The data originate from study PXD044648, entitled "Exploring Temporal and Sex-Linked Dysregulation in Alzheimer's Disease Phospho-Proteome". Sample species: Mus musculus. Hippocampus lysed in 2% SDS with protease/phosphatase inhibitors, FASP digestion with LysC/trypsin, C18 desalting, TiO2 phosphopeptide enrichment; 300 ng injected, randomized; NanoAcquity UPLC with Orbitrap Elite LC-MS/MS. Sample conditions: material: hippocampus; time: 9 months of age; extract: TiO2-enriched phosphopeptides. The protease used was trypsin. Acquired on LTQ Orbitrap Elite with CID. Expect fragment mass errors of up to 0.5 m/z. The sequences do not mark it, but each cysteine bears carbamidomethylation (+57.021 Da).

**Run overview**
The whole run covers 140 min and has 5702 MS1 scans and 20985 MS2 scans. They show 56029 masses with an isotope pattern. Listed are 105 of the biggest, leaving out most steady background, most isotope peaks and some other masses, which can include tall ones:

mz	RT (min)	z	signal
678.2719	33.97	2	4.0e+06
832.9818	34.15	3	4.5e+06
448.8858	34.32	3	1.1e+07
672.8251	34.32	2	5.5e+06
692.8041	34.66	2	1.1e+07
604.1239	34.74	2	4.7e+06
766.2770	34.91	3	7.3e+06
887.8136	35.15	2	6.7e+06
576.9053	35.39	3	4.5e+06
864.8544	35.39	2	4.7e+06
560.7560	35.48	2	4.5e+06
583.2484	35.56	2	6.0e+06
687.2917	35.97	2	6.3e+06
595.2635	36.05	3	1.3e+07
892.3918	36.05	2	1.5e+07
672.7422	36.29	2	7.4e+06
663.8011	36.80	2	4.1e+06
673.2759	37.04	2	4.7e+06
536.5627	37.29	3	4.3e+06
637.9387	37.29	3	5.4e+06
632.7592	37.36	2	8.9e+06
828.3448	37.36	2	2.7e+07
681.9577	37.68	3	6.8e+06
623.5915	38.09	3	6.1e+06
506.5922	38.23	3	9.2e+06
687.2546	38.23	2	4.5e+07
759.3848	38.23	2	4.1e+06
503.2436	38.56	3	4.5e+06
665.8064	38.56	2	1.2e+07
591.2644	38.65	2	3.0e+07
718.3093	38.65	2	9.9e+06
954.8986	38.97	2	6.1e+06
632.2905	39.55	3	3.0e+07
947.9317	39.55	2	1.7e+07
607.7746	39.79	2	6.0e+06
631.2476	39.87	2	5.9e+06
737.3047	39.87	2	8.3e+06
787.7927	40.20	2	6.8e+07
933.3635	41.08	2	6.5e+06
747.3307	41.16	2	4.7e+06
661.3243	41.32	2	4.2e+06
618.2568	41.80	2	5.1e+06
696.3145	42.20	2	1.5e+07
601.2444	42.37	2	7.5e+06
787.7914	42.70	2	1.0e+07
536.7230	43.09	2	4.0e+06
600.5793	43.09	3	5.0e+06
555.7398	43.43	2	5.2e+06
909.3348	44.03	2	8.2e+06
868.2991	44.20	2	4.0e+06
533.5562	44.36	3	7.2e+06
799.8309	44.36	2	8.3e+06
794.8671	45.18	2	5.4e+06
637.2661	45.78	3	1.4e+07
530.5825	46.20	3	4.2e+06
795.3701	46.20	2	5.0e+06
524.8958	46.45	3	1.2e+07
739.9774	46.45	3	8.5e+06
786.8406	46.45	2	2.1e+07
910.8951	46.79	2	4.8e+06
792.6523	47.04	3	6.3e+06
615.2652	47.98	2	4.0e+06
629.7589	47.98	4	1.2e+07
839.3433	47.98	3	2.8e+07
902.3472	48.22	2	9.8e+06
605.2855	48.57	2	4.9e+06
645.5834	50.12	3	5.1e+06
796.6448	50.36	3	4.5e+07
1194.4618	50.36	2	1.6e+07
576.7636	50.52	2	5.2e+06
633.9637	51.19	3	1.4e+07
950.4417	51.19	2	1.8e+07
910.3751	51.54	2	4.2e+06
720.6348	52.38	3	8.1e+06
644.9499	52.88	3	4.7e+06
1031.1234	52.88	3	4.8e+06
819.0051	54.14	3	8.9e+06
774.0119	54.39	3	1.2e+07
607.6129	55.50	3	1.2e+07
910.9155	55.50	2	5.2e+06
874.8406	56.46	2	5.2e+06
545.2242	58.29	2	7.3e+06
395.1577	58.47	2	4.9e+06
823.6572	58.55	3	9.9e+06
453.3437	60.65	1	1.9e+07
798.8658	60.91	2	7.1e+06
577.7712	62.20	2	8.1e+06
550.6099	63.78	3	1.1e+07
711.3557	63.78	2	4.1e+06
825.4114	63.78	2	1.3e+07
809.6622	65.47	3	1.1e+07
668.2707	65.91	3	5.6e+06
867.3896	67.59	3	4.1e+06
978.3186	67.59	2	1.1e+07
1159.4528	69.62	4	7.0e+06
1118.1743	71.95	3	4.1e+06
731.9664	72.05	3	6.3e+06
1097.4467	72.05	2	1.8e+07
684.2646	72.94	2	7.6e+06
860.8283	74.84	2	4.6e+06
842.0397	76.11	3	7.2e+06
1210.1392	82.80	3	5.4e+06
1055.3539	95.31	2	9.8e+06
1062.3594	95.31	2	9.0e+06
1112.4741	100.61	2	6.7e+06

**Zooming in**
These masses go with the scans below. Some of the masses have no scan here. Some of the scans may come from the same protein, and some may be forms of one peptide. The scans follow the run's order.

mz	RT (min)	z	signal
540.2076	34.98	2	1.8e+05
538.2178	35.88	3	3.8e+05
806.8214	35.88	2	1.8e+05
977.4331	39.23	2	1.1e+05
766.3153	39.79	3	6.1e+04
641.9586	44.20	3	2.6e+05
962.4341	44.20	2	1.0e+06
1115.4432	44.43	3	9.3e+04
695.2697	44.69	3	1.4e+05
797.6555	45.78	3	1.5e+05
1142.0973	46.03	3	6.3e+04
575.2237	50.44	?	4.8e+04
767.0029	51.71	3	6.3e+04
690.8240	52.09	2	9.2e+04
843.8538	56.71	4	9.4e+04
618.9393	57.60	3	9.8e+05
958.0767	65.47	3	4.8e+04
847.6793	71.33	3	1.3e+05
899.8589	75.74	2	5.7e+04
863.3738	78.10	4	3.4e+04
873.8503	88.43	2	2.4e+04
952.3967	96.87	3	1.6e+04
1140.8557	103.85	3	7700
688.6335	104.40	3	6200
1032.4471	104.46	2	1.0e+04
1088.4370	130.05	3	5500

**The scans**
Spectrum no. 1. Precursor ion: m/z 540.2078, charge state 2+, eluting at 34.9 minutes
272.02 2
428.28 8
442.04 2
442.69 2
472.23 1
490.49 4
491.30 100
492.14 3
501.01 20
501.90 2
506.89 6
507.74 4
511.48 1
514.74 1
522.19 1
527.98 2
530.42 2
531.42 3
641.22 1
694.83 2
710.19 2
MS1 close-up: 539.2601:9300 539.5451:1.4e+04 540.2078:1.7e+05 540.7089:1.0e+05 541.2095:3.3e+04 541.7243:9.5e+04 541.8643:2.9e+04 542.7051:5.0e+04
ID: GS(+79.97)PRYS(+79.97)PR (prob. 40%)
Marked peaks:
y6²⁺ 428.28
precursor-H3PO4²⁺ 491.30
precursor-H2O²⁺ 531.42
b5 641.22
b6-H3PO4 710.19

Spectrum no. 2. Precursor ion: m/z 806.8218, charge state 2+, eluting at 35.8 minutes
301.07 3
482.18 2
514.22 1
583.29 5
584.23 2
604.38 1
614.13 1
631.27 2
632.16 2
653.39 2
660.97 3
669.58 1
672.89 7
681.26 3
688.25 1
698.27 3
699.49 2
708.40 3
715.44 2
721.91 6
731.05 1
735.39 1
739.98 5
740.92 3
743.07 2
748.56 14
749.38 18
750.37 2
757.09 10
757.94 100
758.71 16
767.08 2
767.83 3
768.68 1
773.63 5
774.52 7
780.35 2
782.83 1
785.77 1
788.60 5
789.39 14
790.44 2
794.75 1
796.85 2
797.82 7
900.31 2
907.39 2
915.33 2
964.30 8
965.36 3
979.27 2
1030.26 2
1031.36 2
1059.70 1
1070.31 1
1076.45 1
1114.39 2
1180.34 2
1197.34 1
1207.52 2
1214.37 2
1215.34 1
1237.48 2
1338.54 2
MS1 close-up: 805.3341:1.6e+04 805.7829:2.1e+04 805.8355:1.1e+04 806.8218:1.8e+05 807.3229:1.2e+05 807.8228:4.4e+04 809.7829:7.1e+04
ID: CNTGSEGPEAQT(+79.97)PGK (prob. 99%)
Marked peaks:
y3 301.07
y4 482.18
y6-H3PO4 583.29
y6-H3PO4 13C 584.23
y6 681.26
precursor-H3PO4²⁺ 757.94
precursor-H2O²⁺ 797.82
y9 964.30
y9 13C 965.36
b12-H3PO4 1214.37
b12-H3PO4 13C 1215.34
y12 1237.48

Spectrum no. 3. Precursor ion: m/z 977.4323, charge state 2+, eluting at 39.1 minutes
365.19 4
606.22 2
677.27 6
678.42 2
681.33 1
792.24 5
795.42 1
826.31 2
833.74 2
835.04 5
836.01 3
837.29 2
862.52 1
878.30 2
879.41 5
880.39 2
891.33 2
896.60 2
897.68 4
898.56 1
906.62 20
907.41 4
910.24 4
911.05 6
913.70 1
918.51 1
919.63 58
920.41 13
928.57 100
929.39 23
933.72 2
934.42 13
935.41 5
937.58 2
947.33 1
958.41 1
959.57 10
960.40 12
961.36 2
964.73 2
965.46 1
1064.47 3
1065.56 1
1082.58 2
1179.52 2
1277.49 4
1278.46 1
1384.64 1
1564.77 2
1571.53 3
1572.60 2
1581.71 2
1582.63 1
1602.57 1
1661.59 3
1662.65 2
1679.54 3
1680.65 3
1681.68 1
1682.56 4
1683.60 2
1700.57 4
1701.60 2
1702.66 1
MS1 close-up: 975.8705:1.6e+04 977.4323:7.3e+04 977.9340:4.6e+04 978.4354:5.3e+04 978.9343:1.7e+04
ID: unassigned

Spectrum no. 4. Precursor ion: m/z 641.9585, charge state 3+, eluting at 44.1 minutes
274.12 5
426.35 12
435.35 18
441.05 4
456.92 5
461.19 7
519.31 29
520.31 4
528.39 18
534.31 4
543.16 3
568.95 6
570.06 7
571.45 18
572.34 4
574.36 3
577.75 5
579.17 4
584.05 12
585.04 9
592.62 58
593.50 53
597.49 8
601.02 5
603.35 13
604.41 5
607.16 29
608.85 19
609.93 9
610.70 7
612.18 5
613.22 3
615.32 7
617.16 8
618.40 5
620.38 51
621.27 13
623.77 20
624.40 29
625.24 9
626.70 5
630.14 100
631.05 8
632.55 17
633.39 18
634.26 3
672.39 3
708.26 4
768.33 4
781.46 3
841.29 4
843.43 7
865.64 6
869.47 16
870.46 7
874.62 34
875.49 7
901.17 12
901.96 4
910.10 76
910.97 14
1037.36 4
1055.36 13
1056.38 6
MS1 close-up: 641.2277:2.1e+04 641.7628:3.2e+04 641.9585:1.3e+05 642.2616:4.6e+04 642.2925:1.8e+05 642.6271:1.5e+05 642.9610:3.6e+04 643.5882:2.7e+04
ID: KPASVSPTTPTS(+79.97)PTEGEAS (prob. 85%); or KPASVSPTTPTSPT(+79.97)EGEAS (prob. 5%); or KPASVSPTTPT(+79.97)SPTEGEAS (prob. 5%)
The site of the modification is ambiguous.
Marked peaks under the best match:
b9-H2O²⁺ 426.35
b9²⁺ 435.35
b11²⁺ 534.31
b12-H3PO4²⁺ 568.95
b12-H2O²⁺ 608.85
b8 768.33
b15²⁺ 781.46
b9 869.47
b9 13C 870.46
b17²⁺ 874.62
b18-H2O²⁺ 901.17
b18²⁺ 910.10
y10 1055.36
y10 13C 1056.38

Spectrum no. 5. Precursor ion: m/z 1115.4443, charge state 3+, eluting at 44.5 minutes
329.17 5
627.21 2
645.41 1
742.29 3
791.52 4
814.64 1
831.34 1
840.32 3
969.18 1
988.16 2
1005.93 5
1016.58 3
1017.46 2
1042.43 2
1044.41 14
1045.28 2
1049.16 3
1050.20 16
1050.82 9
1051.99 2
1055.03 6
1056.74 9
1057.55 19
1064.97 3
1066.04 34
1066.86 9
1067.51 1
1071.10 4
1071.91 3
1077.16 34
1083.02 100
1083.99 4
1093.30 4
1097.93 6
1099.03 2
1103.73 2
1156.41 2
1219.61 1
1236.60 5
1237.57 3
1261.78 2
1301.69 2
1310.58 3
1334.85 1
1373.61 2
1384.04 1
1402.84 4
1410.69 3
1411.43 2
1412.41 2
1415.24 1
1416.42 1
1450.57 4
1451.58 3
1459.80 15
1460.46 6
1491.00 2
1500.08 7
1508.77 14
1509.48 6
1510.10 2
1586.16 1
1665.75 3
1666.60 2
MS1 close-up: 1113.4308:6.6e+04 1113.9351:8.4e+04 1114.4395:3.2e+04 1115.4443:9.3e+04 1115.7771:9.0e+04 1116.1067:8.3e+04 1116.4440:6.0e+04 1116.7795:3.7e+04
ID: LSLQHTQQNADGQEDGESERNS(+79.97)DGS(+79.97)GDPGR (prob. 45%); or LSLQHTQQNADGQEDGES(+79.97)ERNSDGS(+79.97)GDPGR (prob. 25%); or LSLQHTQQNADGQEDGES(+79.97)ERNS(+79.97)DGSGDPGR (prob. 20%)
The site of the modification is ambiguous.
Marked peaks under the best match:
y3 329.17
y7-H3PO4 627.21
b9 1050.20
y19²⁺ 1055.03
b29³⁺ 1057.55
precursor-H3PO4³⁺ 1083.02
b11 1236.60
b11 13C 1237.57
b23-H3PO4²⁺ 1261.78
b23²⁺ 1310.58
b25-H3PO4²⁺ 1373.61
b27-H3PO4²⁺ 1459.80
b27²⁺ 1508.77
b15 1665.75
b15 13C 1666.60

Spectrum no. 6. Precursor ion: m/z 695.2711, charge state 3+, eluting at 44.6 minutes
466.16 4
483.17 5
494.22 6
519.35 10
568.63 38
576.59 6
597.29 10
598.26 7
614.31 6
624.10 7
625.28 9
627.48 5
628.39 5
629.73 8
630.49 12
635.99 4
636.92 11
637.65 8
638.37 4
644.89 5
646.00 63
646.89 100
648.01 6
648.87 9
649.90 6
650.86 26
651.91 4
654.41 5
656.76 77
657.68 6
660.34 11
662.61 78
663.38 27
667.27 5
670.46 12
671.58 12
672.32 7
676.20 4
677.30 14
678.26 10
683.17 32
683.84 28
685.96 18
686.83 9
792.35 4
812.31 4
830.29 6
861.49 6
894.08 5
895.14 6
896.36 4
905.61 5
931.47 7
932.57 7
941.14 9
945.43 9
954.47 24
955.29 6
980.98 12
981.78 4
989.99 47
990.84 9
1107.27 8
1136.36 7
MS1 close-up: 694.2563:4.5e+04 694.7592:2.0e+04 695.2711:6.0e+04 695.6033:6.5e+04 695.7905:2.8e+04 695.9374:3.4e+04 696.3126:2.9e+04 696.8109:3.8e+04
ID: KPASVS(+79.97)PTT(+79.97)PTS(+79.97)PTEGEAS (prob. 25%); or KPAS(+79.97)VS(+79.97)PTTPTS(+79.97)PTEGEAS (prob. 10%); or KPASVSPT(+79.97)T(+79.97)PTS(+79.97)PTEGEAS (prob. 10%); or KPASVS(+79.97)PT(+79.97)TPTS(+79.97)PTEGEAS (prob. 10%)
The site of the modification is ambiguous.
Marked peaks under the best match:
b5 483.17
b11²⁺ 614.31
b12-H3PO4²⁺ 648.87
precursor-H3PO4³⁺ 662.61
y7-H2O 672.32
b15-H3PO4²⁺ 812.31
b15²⁺ 861.49
b17-H3PO4²⁺ 905.61
b9-H3PO4 931.47
b18-H3PO4²⁺ 941.14
b17-H2O²⁺ 945.43
b17²⁺ 954.47
b18-H2O²⁺ 980.98
b18²⁺ 989.99

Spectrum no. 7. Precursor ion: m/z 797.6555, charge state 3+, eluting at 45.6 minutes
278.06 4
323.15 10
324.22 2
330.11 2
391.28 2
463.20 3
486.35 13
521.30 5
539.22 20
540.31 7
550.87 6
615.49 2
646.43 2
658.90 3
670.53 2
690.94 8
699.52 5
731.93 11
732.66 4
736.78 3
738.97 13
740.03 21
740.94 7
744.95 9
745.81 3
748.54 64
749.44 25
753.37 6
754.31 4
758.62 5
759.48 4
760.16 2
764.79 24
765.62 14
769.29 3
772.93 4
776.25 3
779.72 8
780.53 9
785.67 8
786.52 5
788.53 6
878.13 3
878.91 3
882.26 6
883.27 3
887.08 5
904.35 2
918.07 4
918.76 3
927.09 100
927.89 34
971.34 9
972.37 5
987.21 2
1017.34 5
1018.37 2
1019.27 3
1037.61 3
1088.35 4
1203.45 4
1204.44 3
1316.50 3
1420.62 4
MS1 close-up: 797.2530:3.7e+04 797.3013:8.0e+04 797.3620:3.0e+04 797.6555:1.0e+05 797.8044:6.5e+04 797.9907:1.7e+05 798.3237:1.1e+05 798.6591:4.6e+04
ID: ESPPQPPADDGAEEPGS(+79.97)ETSDAK (prob. 55%); or ESPPQPPADDGAEEPGSETS(+79.97)DAK (prob. 30%); or ESPPQPPADDGAEEPGSET(+79.97)SDAK (prob. 15%)
The site of the modification is ambiguous.
Marked peaks under the best match:
y9²⁺ 486.35
b5 539.22
b5 13C 540.31
y10²⁺ 550.87
y11²⁺ 615.49
b13²⁺ 646.43
y14²⁺ 736.78
y8-H3PO4 776.25
y15-H2O²⁺ or y15-NH3²⁺ 785.67
b18-H3PO4²⁺ 887.08
y18²⁺ 927.09
y9 971.34
y9 13C 972.37
b10-NH3 1017.34
b10-NH3 13C 1018.37
b14 1420.62

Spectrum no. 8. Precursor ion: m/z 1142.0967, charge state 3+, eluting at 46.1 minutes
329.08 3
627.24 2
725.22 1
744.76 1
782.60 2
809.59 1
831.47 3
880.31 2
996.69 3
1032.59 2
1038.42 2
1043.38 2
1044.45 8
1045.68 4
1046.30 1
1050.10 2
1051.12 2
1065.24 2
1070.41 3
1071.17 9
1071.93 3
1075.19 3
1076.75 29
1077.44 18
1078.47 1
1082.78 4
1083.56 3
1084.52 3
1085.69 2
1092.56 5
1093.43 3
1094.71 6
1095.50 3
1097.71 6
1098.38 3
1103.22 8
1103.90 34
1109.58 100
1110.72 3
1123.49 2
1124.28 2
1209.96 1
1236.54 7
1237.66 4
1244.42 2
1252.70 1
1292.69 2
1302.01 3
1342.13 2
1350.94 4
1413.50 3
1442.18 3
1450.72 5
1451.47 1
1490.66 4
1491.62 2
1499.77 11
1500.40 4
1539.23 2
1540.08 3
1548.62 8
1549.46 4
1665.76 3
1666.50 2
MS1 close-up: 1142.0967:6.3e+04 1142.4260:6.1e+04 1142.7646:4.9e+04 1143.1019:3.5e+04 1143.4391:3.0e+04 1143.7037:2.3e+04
ID: LSLQHTQQNADGQEDGES(+79.97)ERNS(+79.97)DGS(+79.97)GDPGR (prob. 80%)
Marked peaks:
y3 329.08
y7-H3PO4 627.24
y7 725.22
y15-H3PO4²⁺ 831.47
y19²⁺ 1094.71
y10-H2O or y20-H3PO4²⁺ 1103.22
precursor-H3PO4³⁺ 1109.58
b11 1236.54
b11 13C 1237.66
b23-H3PO4²⁺ 1302.01
b25-H3PO4²⁺ 1413.50
b26-H3PO4²⁺ 1442.18
b27-H3PO4²⁺ 1499.77
b27²⁺ 1548.62
b15 1665.76

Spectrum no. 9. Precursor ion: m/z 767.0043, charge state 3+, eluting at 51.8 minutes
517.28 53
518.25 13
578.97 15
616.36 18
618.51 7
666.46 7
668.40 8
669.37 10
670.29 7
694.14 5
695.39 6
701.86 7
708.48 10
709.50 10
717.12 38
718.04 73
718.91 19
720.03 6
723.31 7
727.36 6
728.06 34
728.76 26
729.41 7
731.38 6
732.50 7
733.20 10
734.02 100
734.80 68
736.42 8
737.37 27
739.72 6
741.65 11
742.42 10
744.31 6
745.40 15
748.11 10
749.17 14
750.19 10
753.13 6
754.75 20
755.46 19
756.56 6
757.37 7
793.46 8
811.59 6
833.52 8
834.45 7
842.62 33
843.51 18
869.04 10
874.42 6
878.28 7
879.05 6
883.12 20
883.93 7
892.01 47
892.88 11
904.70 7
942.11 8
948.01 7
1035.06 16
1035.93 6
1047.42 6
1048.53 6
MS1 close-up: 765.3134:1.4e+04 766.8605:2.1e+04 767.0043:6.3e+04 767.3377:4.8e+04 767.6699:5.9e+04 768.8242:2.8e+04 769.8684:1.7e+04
ID: DSSDSADGRAT(+79.97)PSENLVPSSAR (prob. 75%); or DSSDSADGRATPS(+79.97)ENLVPSSAR (prob. 5%); or DSSDS(+79.97)ADGRATPSENLVPSSAR (prob. 5%)
The site of the modification is ambiguous.
Marked peaks under the best match:
y5 517.28
y5 13C 518.25
y11²⁺ 578.97
y6 616.36
y12²⁺ 669.37
b14²⁺ or y21³⁺ 728.76
y7 729.41
b16-H3PO4²⁺ 793.46
y15²⁺ 811.59
b16-H2O²⁺ 833.52
b16²⁺ 842.62
y16²⁺ 869.04
b17-H2O²⁺ 883.12
b17²⁺ 892.01
y18²⁺ 948.01

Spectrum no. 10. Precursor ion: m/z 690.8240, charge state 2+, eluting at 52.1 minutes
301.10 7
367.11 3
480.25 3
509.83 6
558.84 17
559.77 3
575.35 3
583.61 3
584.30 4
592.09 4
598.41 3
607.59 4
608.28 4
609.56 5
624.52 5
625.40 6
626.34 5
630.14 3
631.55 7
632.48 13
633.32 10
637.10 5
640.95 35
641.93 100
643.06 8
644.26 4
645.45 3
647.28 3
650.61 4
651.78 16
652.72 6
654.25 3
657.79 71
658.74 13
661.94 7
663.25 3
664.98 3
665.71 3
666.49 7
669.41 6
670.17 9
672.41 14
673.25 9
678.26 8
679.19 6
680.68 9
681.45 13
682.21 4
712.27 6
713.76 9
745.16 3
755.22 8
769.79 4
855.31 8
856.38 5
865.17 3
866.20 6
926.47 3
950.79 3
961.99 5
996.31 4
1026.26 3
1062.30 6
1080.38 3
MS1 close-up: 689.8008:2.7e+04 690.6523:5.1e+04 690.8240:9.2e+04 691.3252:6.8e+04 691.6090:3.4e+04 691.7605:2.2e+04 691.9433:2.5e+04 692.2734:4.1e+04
ID: ELAALQGS(+79.97)ETPGK (prob. 60%); or ELAALQGSET(+79.97)PGK (prob. 30%)
The site of the modification is ambiguous.
Marked peaks under the best match:
y3 301.10
b4-H2O 367.11
b5-H2O 480.25
b6-H2O 608.28
precursor-H3PO4²⁺ 641.93
y7 755.22
y9 996.31
b10 1080.38

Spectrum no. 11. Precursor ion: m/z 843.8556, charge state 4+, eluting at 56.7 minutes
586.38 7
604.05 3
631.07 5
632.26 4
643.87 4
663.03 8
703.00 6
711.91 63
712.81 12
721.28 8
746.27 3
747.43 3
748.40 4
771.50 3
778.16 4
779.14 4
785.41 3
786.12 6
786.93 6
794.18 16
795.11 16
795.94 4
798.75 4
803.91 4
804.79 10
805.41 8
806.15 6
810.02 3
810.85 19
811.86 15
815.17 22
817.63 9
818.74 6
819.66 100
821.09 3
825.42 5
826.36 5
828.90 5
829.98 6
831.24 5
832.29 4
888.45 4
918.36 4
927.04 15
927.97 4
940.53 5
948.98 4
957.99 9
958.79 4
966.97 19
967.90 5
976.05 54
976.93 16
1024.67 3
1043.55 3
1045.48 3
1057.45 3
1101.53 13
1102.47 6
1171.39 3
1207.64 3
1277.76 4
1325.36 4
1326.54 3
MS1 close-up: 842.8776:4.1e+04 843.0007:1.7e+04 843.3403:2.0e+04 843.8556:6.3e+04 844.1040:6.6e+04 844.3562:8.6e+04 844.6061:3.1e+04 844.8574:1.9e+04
ID: SSTEARPGTSTAGT(+79.97)PDGPEAPPGPDAS(+79.97)PDASFGK (prob. 30%); or SSTEARPGTS(+79.97)TAGTPDGPEAPPGPDAS(+79.97)PDASFGK (prob. 30%); or SSTEARPGT(+79.97)STAGTPDGPEAPPGPDAS(+79.97)PDASFGK (prob. 15%); or SSTEARPGTST(+79.97)AGTPDGPEAPPGPDAS(+79.97)PDASFGK (prob. 10%)
The site of the modification is ambiguous.
Marked peaks under the best match:
b14-H3PO4²⁺ 643.87
y14²⁺ 711.91
y7 721.28
precursor-H3PO4⁴⁺ 819.66
y8 888.45
b20-H3PO4²⁺ 927.04
b19²⁺ 940.53
b20-H2O²⁺ 966.97
b20²⁺ 976.05
b23²⁺ 1101.53
y11 1171.39
b25²⁺ 1207.64
b27-H3PO4²⁺ 1277.76

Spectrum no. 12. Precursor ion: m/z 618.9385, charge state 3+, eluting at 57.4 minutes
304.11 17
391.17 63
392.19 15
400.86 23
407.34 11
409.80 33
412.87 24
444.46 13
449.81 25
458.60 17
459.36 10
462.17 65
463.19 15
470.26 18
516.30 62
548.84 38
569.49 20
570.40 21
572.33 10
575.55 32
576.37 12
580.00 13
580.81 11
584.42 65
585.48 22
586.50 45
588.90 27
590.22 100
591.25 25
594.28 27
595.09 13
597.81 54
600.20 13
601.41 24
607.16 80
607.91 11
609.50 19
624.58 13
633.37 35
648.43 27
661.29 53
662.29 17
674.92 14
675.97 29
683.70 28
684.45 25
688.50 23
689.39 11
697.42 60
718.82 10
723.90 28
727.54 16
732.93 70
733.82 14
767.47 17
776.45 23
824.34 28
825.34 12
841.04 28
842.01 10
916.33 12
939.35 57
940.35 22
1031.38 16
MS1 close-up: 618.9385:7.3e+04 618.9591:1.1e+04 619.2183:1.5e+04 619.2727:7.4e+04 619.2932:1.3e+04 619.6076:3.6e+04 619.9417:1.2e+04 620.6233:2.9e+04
ID: S(+79.97)HSLPNSLDYAQASER (prob. 70%); or SHS(+79.97)LPNSLDYAQASER (prob. 30%)
The site of the modification is ambiguous.
Marked peaks under the best match:
y2 304.11
y3 391.17
y3 13C 392.19
b8-H3PO4²⁺ 409.80
b8-H2O²⁺ 449.81
b8²⁺ 458.60
y4 462.17
y4 13C 463.19
y8²⁺ 470.26
b9²⁺ 516.30
b10-H3PO4²⁺ 548.84
y10²⁺ 570.40
b11-H3PO4²⁺ 584.42
precursor-H3PO4³⁺ 586.50
y5 590.22
y5 13C 591.25
b10²⁺ 597.81
b11²⁺ 633.37
b12-H3PO4²⁺ 648.43
y6 661.29
y6 13C 662.29
y12²⁺ 675.97
b12²⁺ 697.42
b14-H3PO4²⁺ 727.54
b13²⁺ 732.93
b14²⁺ 776.45
y7 824.34
y7 13C 825.34
b15²⁺ 841.04
b8 916.33
y8 939.35
y8 13C 940.35
b9 1031.38

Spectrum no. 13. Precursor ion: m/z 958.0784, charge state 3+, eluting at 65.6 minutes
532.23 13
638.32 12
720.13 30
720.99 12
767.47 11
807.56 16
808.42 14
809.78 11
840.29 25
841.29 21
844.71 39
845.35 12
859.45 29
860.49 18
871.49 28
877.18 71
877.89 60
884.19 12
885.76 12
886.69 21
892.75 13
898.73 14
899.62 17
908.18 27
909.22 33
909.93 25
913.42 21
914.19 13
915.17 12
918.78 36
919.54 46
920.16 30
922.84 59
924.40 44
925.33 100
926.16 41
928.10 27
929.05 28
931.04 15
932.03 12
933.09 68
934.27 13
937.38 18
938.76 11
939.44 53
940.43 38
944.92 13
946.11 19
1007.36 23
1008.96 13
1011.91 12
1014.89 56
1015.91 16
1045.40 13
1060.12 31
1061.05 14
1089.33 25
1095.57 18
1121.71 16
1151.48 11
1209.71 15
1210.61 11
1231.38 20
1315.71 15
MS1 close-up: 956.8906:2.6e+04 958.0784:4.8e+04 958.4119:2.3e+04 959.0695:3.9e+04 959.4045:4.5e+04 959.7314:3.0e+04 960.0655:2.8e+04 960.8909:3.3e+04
ID: no confident match

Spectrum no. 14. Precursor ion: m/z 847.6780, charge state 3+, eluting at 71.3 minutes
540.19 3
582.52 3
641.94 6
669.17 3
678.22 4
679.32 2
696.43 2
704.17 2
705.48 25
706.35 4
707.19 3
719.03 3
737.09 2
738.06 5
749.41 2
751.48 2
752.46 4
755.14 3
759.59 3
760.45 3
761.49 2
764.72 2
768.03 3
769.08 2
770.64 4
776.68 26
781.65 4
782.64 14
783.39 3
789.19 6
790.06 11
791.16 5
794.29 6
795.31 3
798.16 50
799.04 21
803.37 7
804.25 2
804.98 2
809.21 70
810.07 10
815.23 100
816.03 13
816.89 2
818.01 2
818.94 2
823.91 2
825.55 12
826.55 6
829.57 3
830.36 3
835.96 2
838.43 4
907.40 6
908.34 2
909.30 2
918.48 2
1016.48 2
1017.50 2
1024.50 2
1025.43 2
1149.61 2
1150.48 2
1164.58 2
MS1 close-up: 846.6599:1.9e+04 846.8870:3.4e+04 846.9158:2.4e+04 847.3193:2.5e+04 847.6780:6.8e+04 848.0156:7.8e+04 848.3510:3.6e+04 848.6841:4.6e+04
ID: RS(+79.97)S(+79.97)AGSLESNVEGSIISS(+79.97)PHMR (prob. 20%); or RSS(+79.97)AGS(+79.97)LESNVEGSIISS(+79.97)PHMR (prob. 15%); or RS(+79.97)SAGS(+79.97)LESNVEGSIISS(+79.97)PHMR (prob. 15%); or RSS(+79.97)AGSLES(+79.97)NVEGSIISS(+79.97)PHMR (prob. 10%)
The site of the modification is ambiguous.
Marked peaks under the best match:
y4 540.19
y6 794.29
y6 13C 795.31
precursor-H3PO4³⁺ 815.23
b16-H3PO4²⁺ 825.55
y7 907.40
y7 13C 908.34
b11-H3PO4 1150.48

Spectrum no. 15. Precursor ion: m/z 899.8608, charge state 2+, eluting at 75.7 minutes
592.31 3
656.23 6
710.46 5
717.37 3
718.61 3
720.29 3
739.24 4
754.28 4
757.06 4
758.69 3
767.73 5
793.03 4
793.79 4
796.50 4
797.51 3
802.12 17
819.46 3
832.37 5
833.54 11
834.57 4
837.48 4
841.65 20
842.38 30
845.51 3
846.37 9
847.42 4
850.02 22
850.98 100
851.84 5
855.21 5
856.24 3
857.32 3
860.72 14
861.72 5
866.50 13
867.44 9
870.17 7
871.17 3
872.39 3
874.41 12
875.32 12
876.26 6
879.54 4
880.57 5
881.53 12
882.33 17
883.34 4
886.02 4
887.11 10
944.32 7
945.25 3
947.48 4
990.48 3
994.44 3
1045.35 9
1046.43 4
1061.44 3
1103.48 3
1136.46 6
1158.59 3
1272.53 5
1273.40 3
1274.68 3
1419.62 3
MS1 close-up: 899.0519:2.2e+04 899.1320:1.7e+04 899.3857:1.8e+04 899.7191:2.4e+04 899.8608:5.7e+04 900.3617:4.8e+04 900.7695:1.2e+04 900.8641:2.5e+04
ID: S(+79.97)PDFNLTGS(+79.97)QSNMLK (prob. 95%); or S(+79.97)PDFNLTGSQS(+79.97)NMLK (prob. 5%)
The site of the modification is ambiguous.
Marked peaks under the best match:
y5 592.31
b6-H3PO4 656.23
y6 720.29
b6 754.28
y8-H3PO4 846.37
y8-H3PO4 13C 847.42
precursor-H3PO4²⁺ 850.98
b7 855.21
b7 13C 856.24
y7 887.11
y8 944.32
y8 13C 945.25
y9-H3PO4 947.48
y9 1045.35
y9 13C 1046.43
y10 1158.59
y11 1272.53
y11 13C 1273.40
y12 1419.62

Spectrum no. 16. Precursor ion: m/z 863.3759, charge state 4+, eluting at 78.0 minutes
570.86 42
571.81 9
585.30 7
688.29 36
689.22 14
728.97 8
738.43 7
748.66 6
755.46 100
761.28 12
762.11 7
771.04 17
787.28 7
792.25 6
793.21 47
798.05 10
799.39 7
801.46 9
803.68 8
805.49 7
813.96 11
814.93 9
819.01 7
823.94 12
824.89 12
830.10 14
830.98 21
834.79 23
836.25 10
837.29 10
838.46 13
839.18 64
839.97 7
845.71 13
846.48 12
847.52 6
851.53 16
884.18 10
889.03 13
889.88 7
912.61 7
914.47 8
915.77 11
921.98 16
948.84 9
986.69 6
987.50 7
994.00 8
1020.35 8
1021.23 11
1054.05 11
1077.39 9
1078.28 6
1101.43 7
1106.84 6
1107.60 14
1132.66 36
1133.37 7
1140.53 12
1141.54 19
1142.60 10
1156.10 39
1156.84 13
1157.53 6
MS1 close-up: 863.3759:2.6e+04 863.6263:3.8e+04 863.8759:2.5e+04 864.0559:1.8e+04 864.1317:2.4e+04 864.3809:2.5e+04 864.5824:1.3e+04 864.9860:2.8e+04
ID: YGATDVRT(+79.97)PQPCS(+79.97)RPAS(+79.97)PEPELLPELDSK (prob. 35%); or YGAT(+79.97)DVRTPQPCS(+79.97)RPAS(+79.97)PEPELLPELDSK (prob. 30%); or YGAT(+79.97)DVRT(+79.97)PQPCSRPAS(+79.97)PEPELLPELDSK (prob. 5%)
The site of the modification is ambiguous.
Marked peaks under the best match:
y10²⁺ 570.86
y6 688.29
y6 13C 689.22
y7 801.46
precursor-H3PO4⁴⁺ 839.18
y15²⁺ 851.53
y8 914.47
b17-H3PO4²⁺ 994.00
y26³⁺ 1054.05
b19-H3PO4²⁺ 1106.84
y19-H2O²⁺ 1132.66
y10 1140.53
y19²⁺ or a10 1141.54
b19²⁺ 1156.10

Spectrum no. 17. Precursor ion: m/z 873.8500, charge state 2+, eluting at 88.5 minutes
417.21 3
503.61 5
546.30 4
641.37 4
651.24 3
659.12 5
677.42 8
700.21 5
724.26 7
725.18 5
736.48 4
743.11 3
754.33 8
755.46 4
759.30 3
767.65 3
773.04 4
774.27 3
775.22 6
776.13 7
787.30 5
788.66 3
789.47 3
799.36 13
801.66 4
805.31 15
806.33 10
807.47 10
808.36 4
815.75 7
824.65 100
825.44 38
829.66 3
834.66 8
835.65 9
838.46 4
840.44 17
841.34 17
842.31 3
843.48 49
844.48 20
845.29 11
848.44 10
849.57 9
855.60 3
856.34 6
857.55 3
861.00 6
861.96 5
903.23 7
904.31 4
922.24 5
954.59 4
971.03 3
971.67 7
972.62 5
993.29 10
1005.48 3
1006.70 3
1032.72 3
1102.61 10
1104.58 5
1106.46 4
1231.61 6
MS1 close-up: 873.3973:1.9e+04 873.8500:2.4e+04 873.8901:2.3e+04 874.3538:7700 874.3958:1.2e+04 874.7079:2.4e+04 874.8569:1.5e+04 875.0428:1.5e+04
ID: YGSGYLLAS(+79.97)T(+79.97)PESEL (prob. 80%); or YGSGYLLAST(+79.97)PES(+79.97)EL (prob. 5%)
The site of the modification is ambiguous.
Marked peaks under the best match:
b6 641.37
b7-H2O 736.48
b7 754.33
b7 13C 755.46
precursor-H3PO4²⁺ 824.65
y7 922.24
y8 993.29
y9 1106.46

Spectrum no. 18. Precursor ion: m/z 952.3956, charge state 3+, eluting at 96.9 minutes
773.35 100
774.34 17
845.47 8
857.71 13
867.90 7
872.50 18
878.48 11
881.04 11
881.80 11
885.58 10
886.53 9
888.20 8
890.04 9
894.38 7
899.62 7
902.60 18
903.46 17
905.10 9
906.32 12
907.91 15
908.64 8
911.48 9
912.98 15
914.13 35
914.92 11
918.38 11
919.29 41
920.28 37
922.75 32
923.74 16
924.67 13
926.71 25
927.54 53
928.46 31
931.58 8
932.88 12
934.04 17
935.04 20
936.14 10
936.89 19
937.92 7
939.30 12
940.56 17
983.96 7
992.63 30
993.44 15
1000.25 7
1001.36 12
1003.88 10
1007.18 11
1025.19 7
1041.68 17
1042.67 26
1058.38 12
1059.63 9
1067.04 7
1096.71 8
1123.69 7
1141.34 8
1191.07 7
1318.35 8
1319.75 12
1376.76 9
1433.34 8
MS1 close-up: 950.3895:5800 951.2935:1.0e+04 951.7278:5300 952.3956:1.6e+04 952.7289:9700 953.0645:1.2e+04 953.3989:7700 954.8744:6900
ID: GLPS(+79.97)NNS(+79.97)LDFLDEEYEVPDLDGTR (prob. 85%)
Marked peaks:
y7 773.35
y7 13C 774.34
y8 872.50
y15²⁺ 899.62
b16²⁺ 992.63
y9 1001.36
b9 1058.38
b11 1318.35

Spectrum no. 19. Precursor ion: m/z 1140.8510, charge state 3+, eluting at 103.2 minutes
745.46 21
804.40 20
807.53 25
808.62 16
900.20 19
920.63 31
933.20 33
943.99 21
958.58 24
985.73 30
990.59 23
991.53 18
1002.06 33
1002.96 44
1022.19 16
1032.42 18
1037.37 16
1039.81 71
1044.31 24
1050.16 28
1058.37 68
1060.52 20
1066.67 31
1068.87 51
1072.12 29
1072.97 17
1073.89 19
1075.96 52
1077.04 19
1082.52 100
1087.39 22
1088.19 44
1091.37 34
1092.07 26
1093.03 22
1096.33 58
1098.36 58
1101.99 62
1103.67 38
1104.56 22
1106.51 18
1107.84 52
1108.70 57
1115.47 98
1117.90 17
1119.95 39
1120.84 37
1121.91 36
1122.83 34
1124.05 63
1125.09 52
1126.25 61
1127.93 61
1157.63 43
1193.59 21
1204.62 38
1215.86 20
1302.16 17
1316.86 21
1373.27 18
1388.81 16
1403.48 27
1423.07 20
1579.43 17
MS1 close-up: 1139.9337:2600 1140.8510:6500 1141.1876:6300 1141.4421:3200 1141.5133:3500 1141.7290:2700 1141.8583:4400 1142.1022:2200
ID: HLSNVS(+79.97)STGSIDM(+15.99)VDS(+79.97)PQLATLADEVSASLAK with an M+1 precursor (prob. 20%); or HLS(+79.97)NVSSTGSIDM(+15.99)VDS(+79.97)PQLATLADEVSASLAK with an M+1 precursor (prob. 15%); or HLSNVSS(+79.97)TGSIDM(+15.99)VDS(+79.97)PQLATLADEVSASLAK with an M+1 precursor (prob. 15%); or HLSNVSSTGS(+79.97)IDM(+15.99)VDS(+79.97)PQLATLADEVSASLAK with an M+1 precursor (prob. 10%)
The site of the modification is ambiguous.
Marked peaks under the best match:
y8 804.40
y16²⁺ 807.53
y10 990.59
y10 13C 991.53
b10-H2O 1032.42
y11 1103.67
y11 13C 1104.56
precursor-H3PO4³⁺ 1107.84
b20²⁺ 1108.70
y12 1204.62
b22²⁺ 1215.86
b25²⁺ 1373.27
y14 1388.81
b26²⁺ 1423.07

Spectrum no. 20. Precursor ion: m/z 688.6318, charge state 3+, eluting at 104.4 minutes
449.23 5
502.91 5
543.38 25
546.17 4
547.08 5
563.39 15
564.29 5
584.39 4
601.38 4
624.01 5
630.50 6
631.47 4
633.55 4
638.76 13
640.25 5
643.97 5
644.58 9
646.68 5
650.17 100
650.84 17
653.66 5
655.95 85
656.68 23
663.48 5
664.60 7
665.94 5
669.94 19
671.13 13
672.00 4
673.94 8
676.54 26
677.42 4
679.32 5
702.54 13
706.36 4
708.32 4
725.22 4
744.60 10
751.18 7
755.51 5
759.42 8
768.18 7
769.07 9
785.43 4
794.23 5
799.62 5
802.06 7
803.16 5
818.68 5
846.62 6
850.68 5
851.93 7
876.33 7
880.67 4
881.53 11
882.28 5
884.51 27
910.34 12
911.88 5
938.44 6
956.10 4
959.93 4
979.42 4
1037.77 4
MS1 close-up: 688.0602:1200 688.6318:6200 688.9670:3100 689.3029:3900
ID: S(+79.97)EPDDELLFDFLNSSQK (prob. 99%)
Marked peaks:
y4 449.23
y9²⁺ 543.38
y5 563.39
y5 13C 564.29
b5 624.01
precursor-H3PO4³⁺ 655.95
y11²⁺ 656.68
y6 676.54
y6 13C 677.42
b12-H3PO4²⁺ 702.54
b13-H3PO4²⁺ 759.42
b8-H3PO4 881.53
y15²⁺ 884.51
b16-H3PO4²⁺ 910.34
y8 938.44
b8 979.42

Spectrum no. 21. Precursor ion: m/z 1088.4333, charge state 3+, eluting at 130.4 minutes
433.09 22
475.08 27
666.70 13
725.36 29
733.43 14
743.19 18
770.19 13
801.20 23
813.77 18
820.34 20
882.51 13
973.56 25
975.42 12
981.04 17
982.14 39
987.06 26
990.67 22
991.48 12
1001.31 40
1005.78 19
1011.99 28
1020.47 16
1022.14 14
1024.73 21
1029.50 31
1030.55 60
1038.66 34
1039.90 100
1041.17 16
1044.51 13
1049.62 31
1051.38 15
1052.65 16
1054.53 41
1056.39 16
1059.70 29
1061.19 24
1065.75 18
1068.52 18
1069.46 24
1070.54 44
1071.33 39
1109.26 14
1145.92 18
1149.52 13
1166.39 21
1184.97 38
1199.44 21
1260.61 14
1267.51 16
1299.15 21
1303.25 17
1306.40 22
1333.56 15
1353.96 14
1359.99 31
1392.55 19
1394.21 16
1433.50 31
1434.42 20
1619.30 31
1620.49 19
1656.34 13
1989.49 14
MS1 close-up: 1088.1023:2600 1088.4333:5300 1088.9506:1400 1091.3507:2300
ID: no peptide assigned

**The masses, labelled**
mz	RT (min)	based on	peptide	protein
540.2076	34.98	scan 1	GS(+79.97)PRYS(+79.97)PR (only a guess)	Srsf1, if the peptide is right
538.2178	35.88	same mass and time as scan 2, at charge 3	CNTGSEGPEAQT(+79.97)PGK	Pitpnm1
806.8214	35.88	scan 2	CNTGSEGPEAQT(+79.97)PGK	Pitpnm1
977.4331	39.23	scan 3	unknown	-
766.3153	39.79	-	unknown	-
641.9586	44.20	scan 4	KPASVSPTTPTS(+79.97)PTEGEAS (site uncertain)	Dync1li1
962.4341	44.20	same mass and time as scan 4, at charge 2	KPASVSPTTPTS(+79.97)PTEGEAS (site uncertain)	Dync1li1
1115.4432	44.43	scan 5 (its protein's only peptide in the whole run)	LSLQHTQQNADGQEDGESERNS(+79.97)DGS(+79.97)GDPGR (site uncertain)	Nos1ap (rests on one peptide)
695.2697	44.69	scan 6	KPASVS(+79.97)PTT(+79.97)PTS(+79.97)PTEGEAS (only a guess)	Dync1li1, if the peptide is right
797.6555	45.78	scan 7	ESPPQPPADDGAEEPGS(+79.97)ETSDAK (site uncertain)	Mapt
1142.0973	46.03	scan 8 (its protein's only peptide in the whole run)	LSLQHTQQNADGQEDGES(+79.97)ERNS(+79.97)DGS(+79.97)GDPGR (uncertain)	Nos1ap, if the peptide is right (rests on one peptide)
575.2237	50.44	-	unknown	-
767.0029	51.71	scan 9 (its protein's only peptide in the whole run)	DSSDSADGRAT(+79.97)PSENLVPSSAR (site uncertain)	Cpsf7 (rests on one peptide)
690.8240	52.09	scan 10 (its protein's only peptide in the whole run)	ELAALQGS(+79.97)ETPGK (site uncertain)	Chrm1 (rests on one peptide)
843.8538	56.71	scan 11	SSTEARPGTSTAGT(+79.97)PDGPEAPPGPDAS(+79.97)PDASFGK (only a guess)	Pitpnm1, if the peptide is right
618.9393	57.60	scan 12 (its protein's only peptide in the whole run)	S(+79.97)HSLPNSLDYAQASER (site uncertain)	Rmdn3 (rests on one peptide)
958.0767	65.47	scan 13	unknown	-
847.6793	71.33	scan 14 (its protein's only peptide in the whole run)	RS(+79.97)S(+79.97)AGSLESNVEGSIISS(+79.97)PHMR (only a guess)	Iqsec1, if the peptide is right (rests on one peptide)
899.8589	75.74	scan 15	S(+79.97)PDFNLTGS(+79.97)QSNMLK (site uncertain)	Grin2a
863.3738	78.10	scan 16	YGATDVRT(+79.97)PQPCS(+79.97)RPAS(+79.97)PEPELLPELDSK (only a guess)	Kif1a, if the peptide is right
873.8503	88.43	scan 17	YGSGYLLAS(+79.97)T(+79.97)PESEL (site uncertain)	Slc6a17
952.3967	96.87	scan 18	GLPS(+79.97)NNS(+79.97)LDFLDEEYEVPDLDGTR	Pde2a
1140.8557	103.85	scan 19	HLSNVS(+79.97)STGSIDM(+15.99)VDS(+79.97)PQLATLADEVSASLAK with an M+1 precursor (only a guess)	Mapt, if the peptide is right
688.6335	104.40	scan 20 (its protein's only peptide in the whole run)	S(+79.97)EPDDELLFDFLNSSQK	Golga5 (rests on one peptide)
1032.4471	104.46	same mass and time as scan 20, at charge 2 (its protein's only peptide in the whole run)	S(+79.97)EPDDELLFDFLNSSQK	Golga5 (rests on one peptide)
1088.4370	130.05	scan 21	unknown	-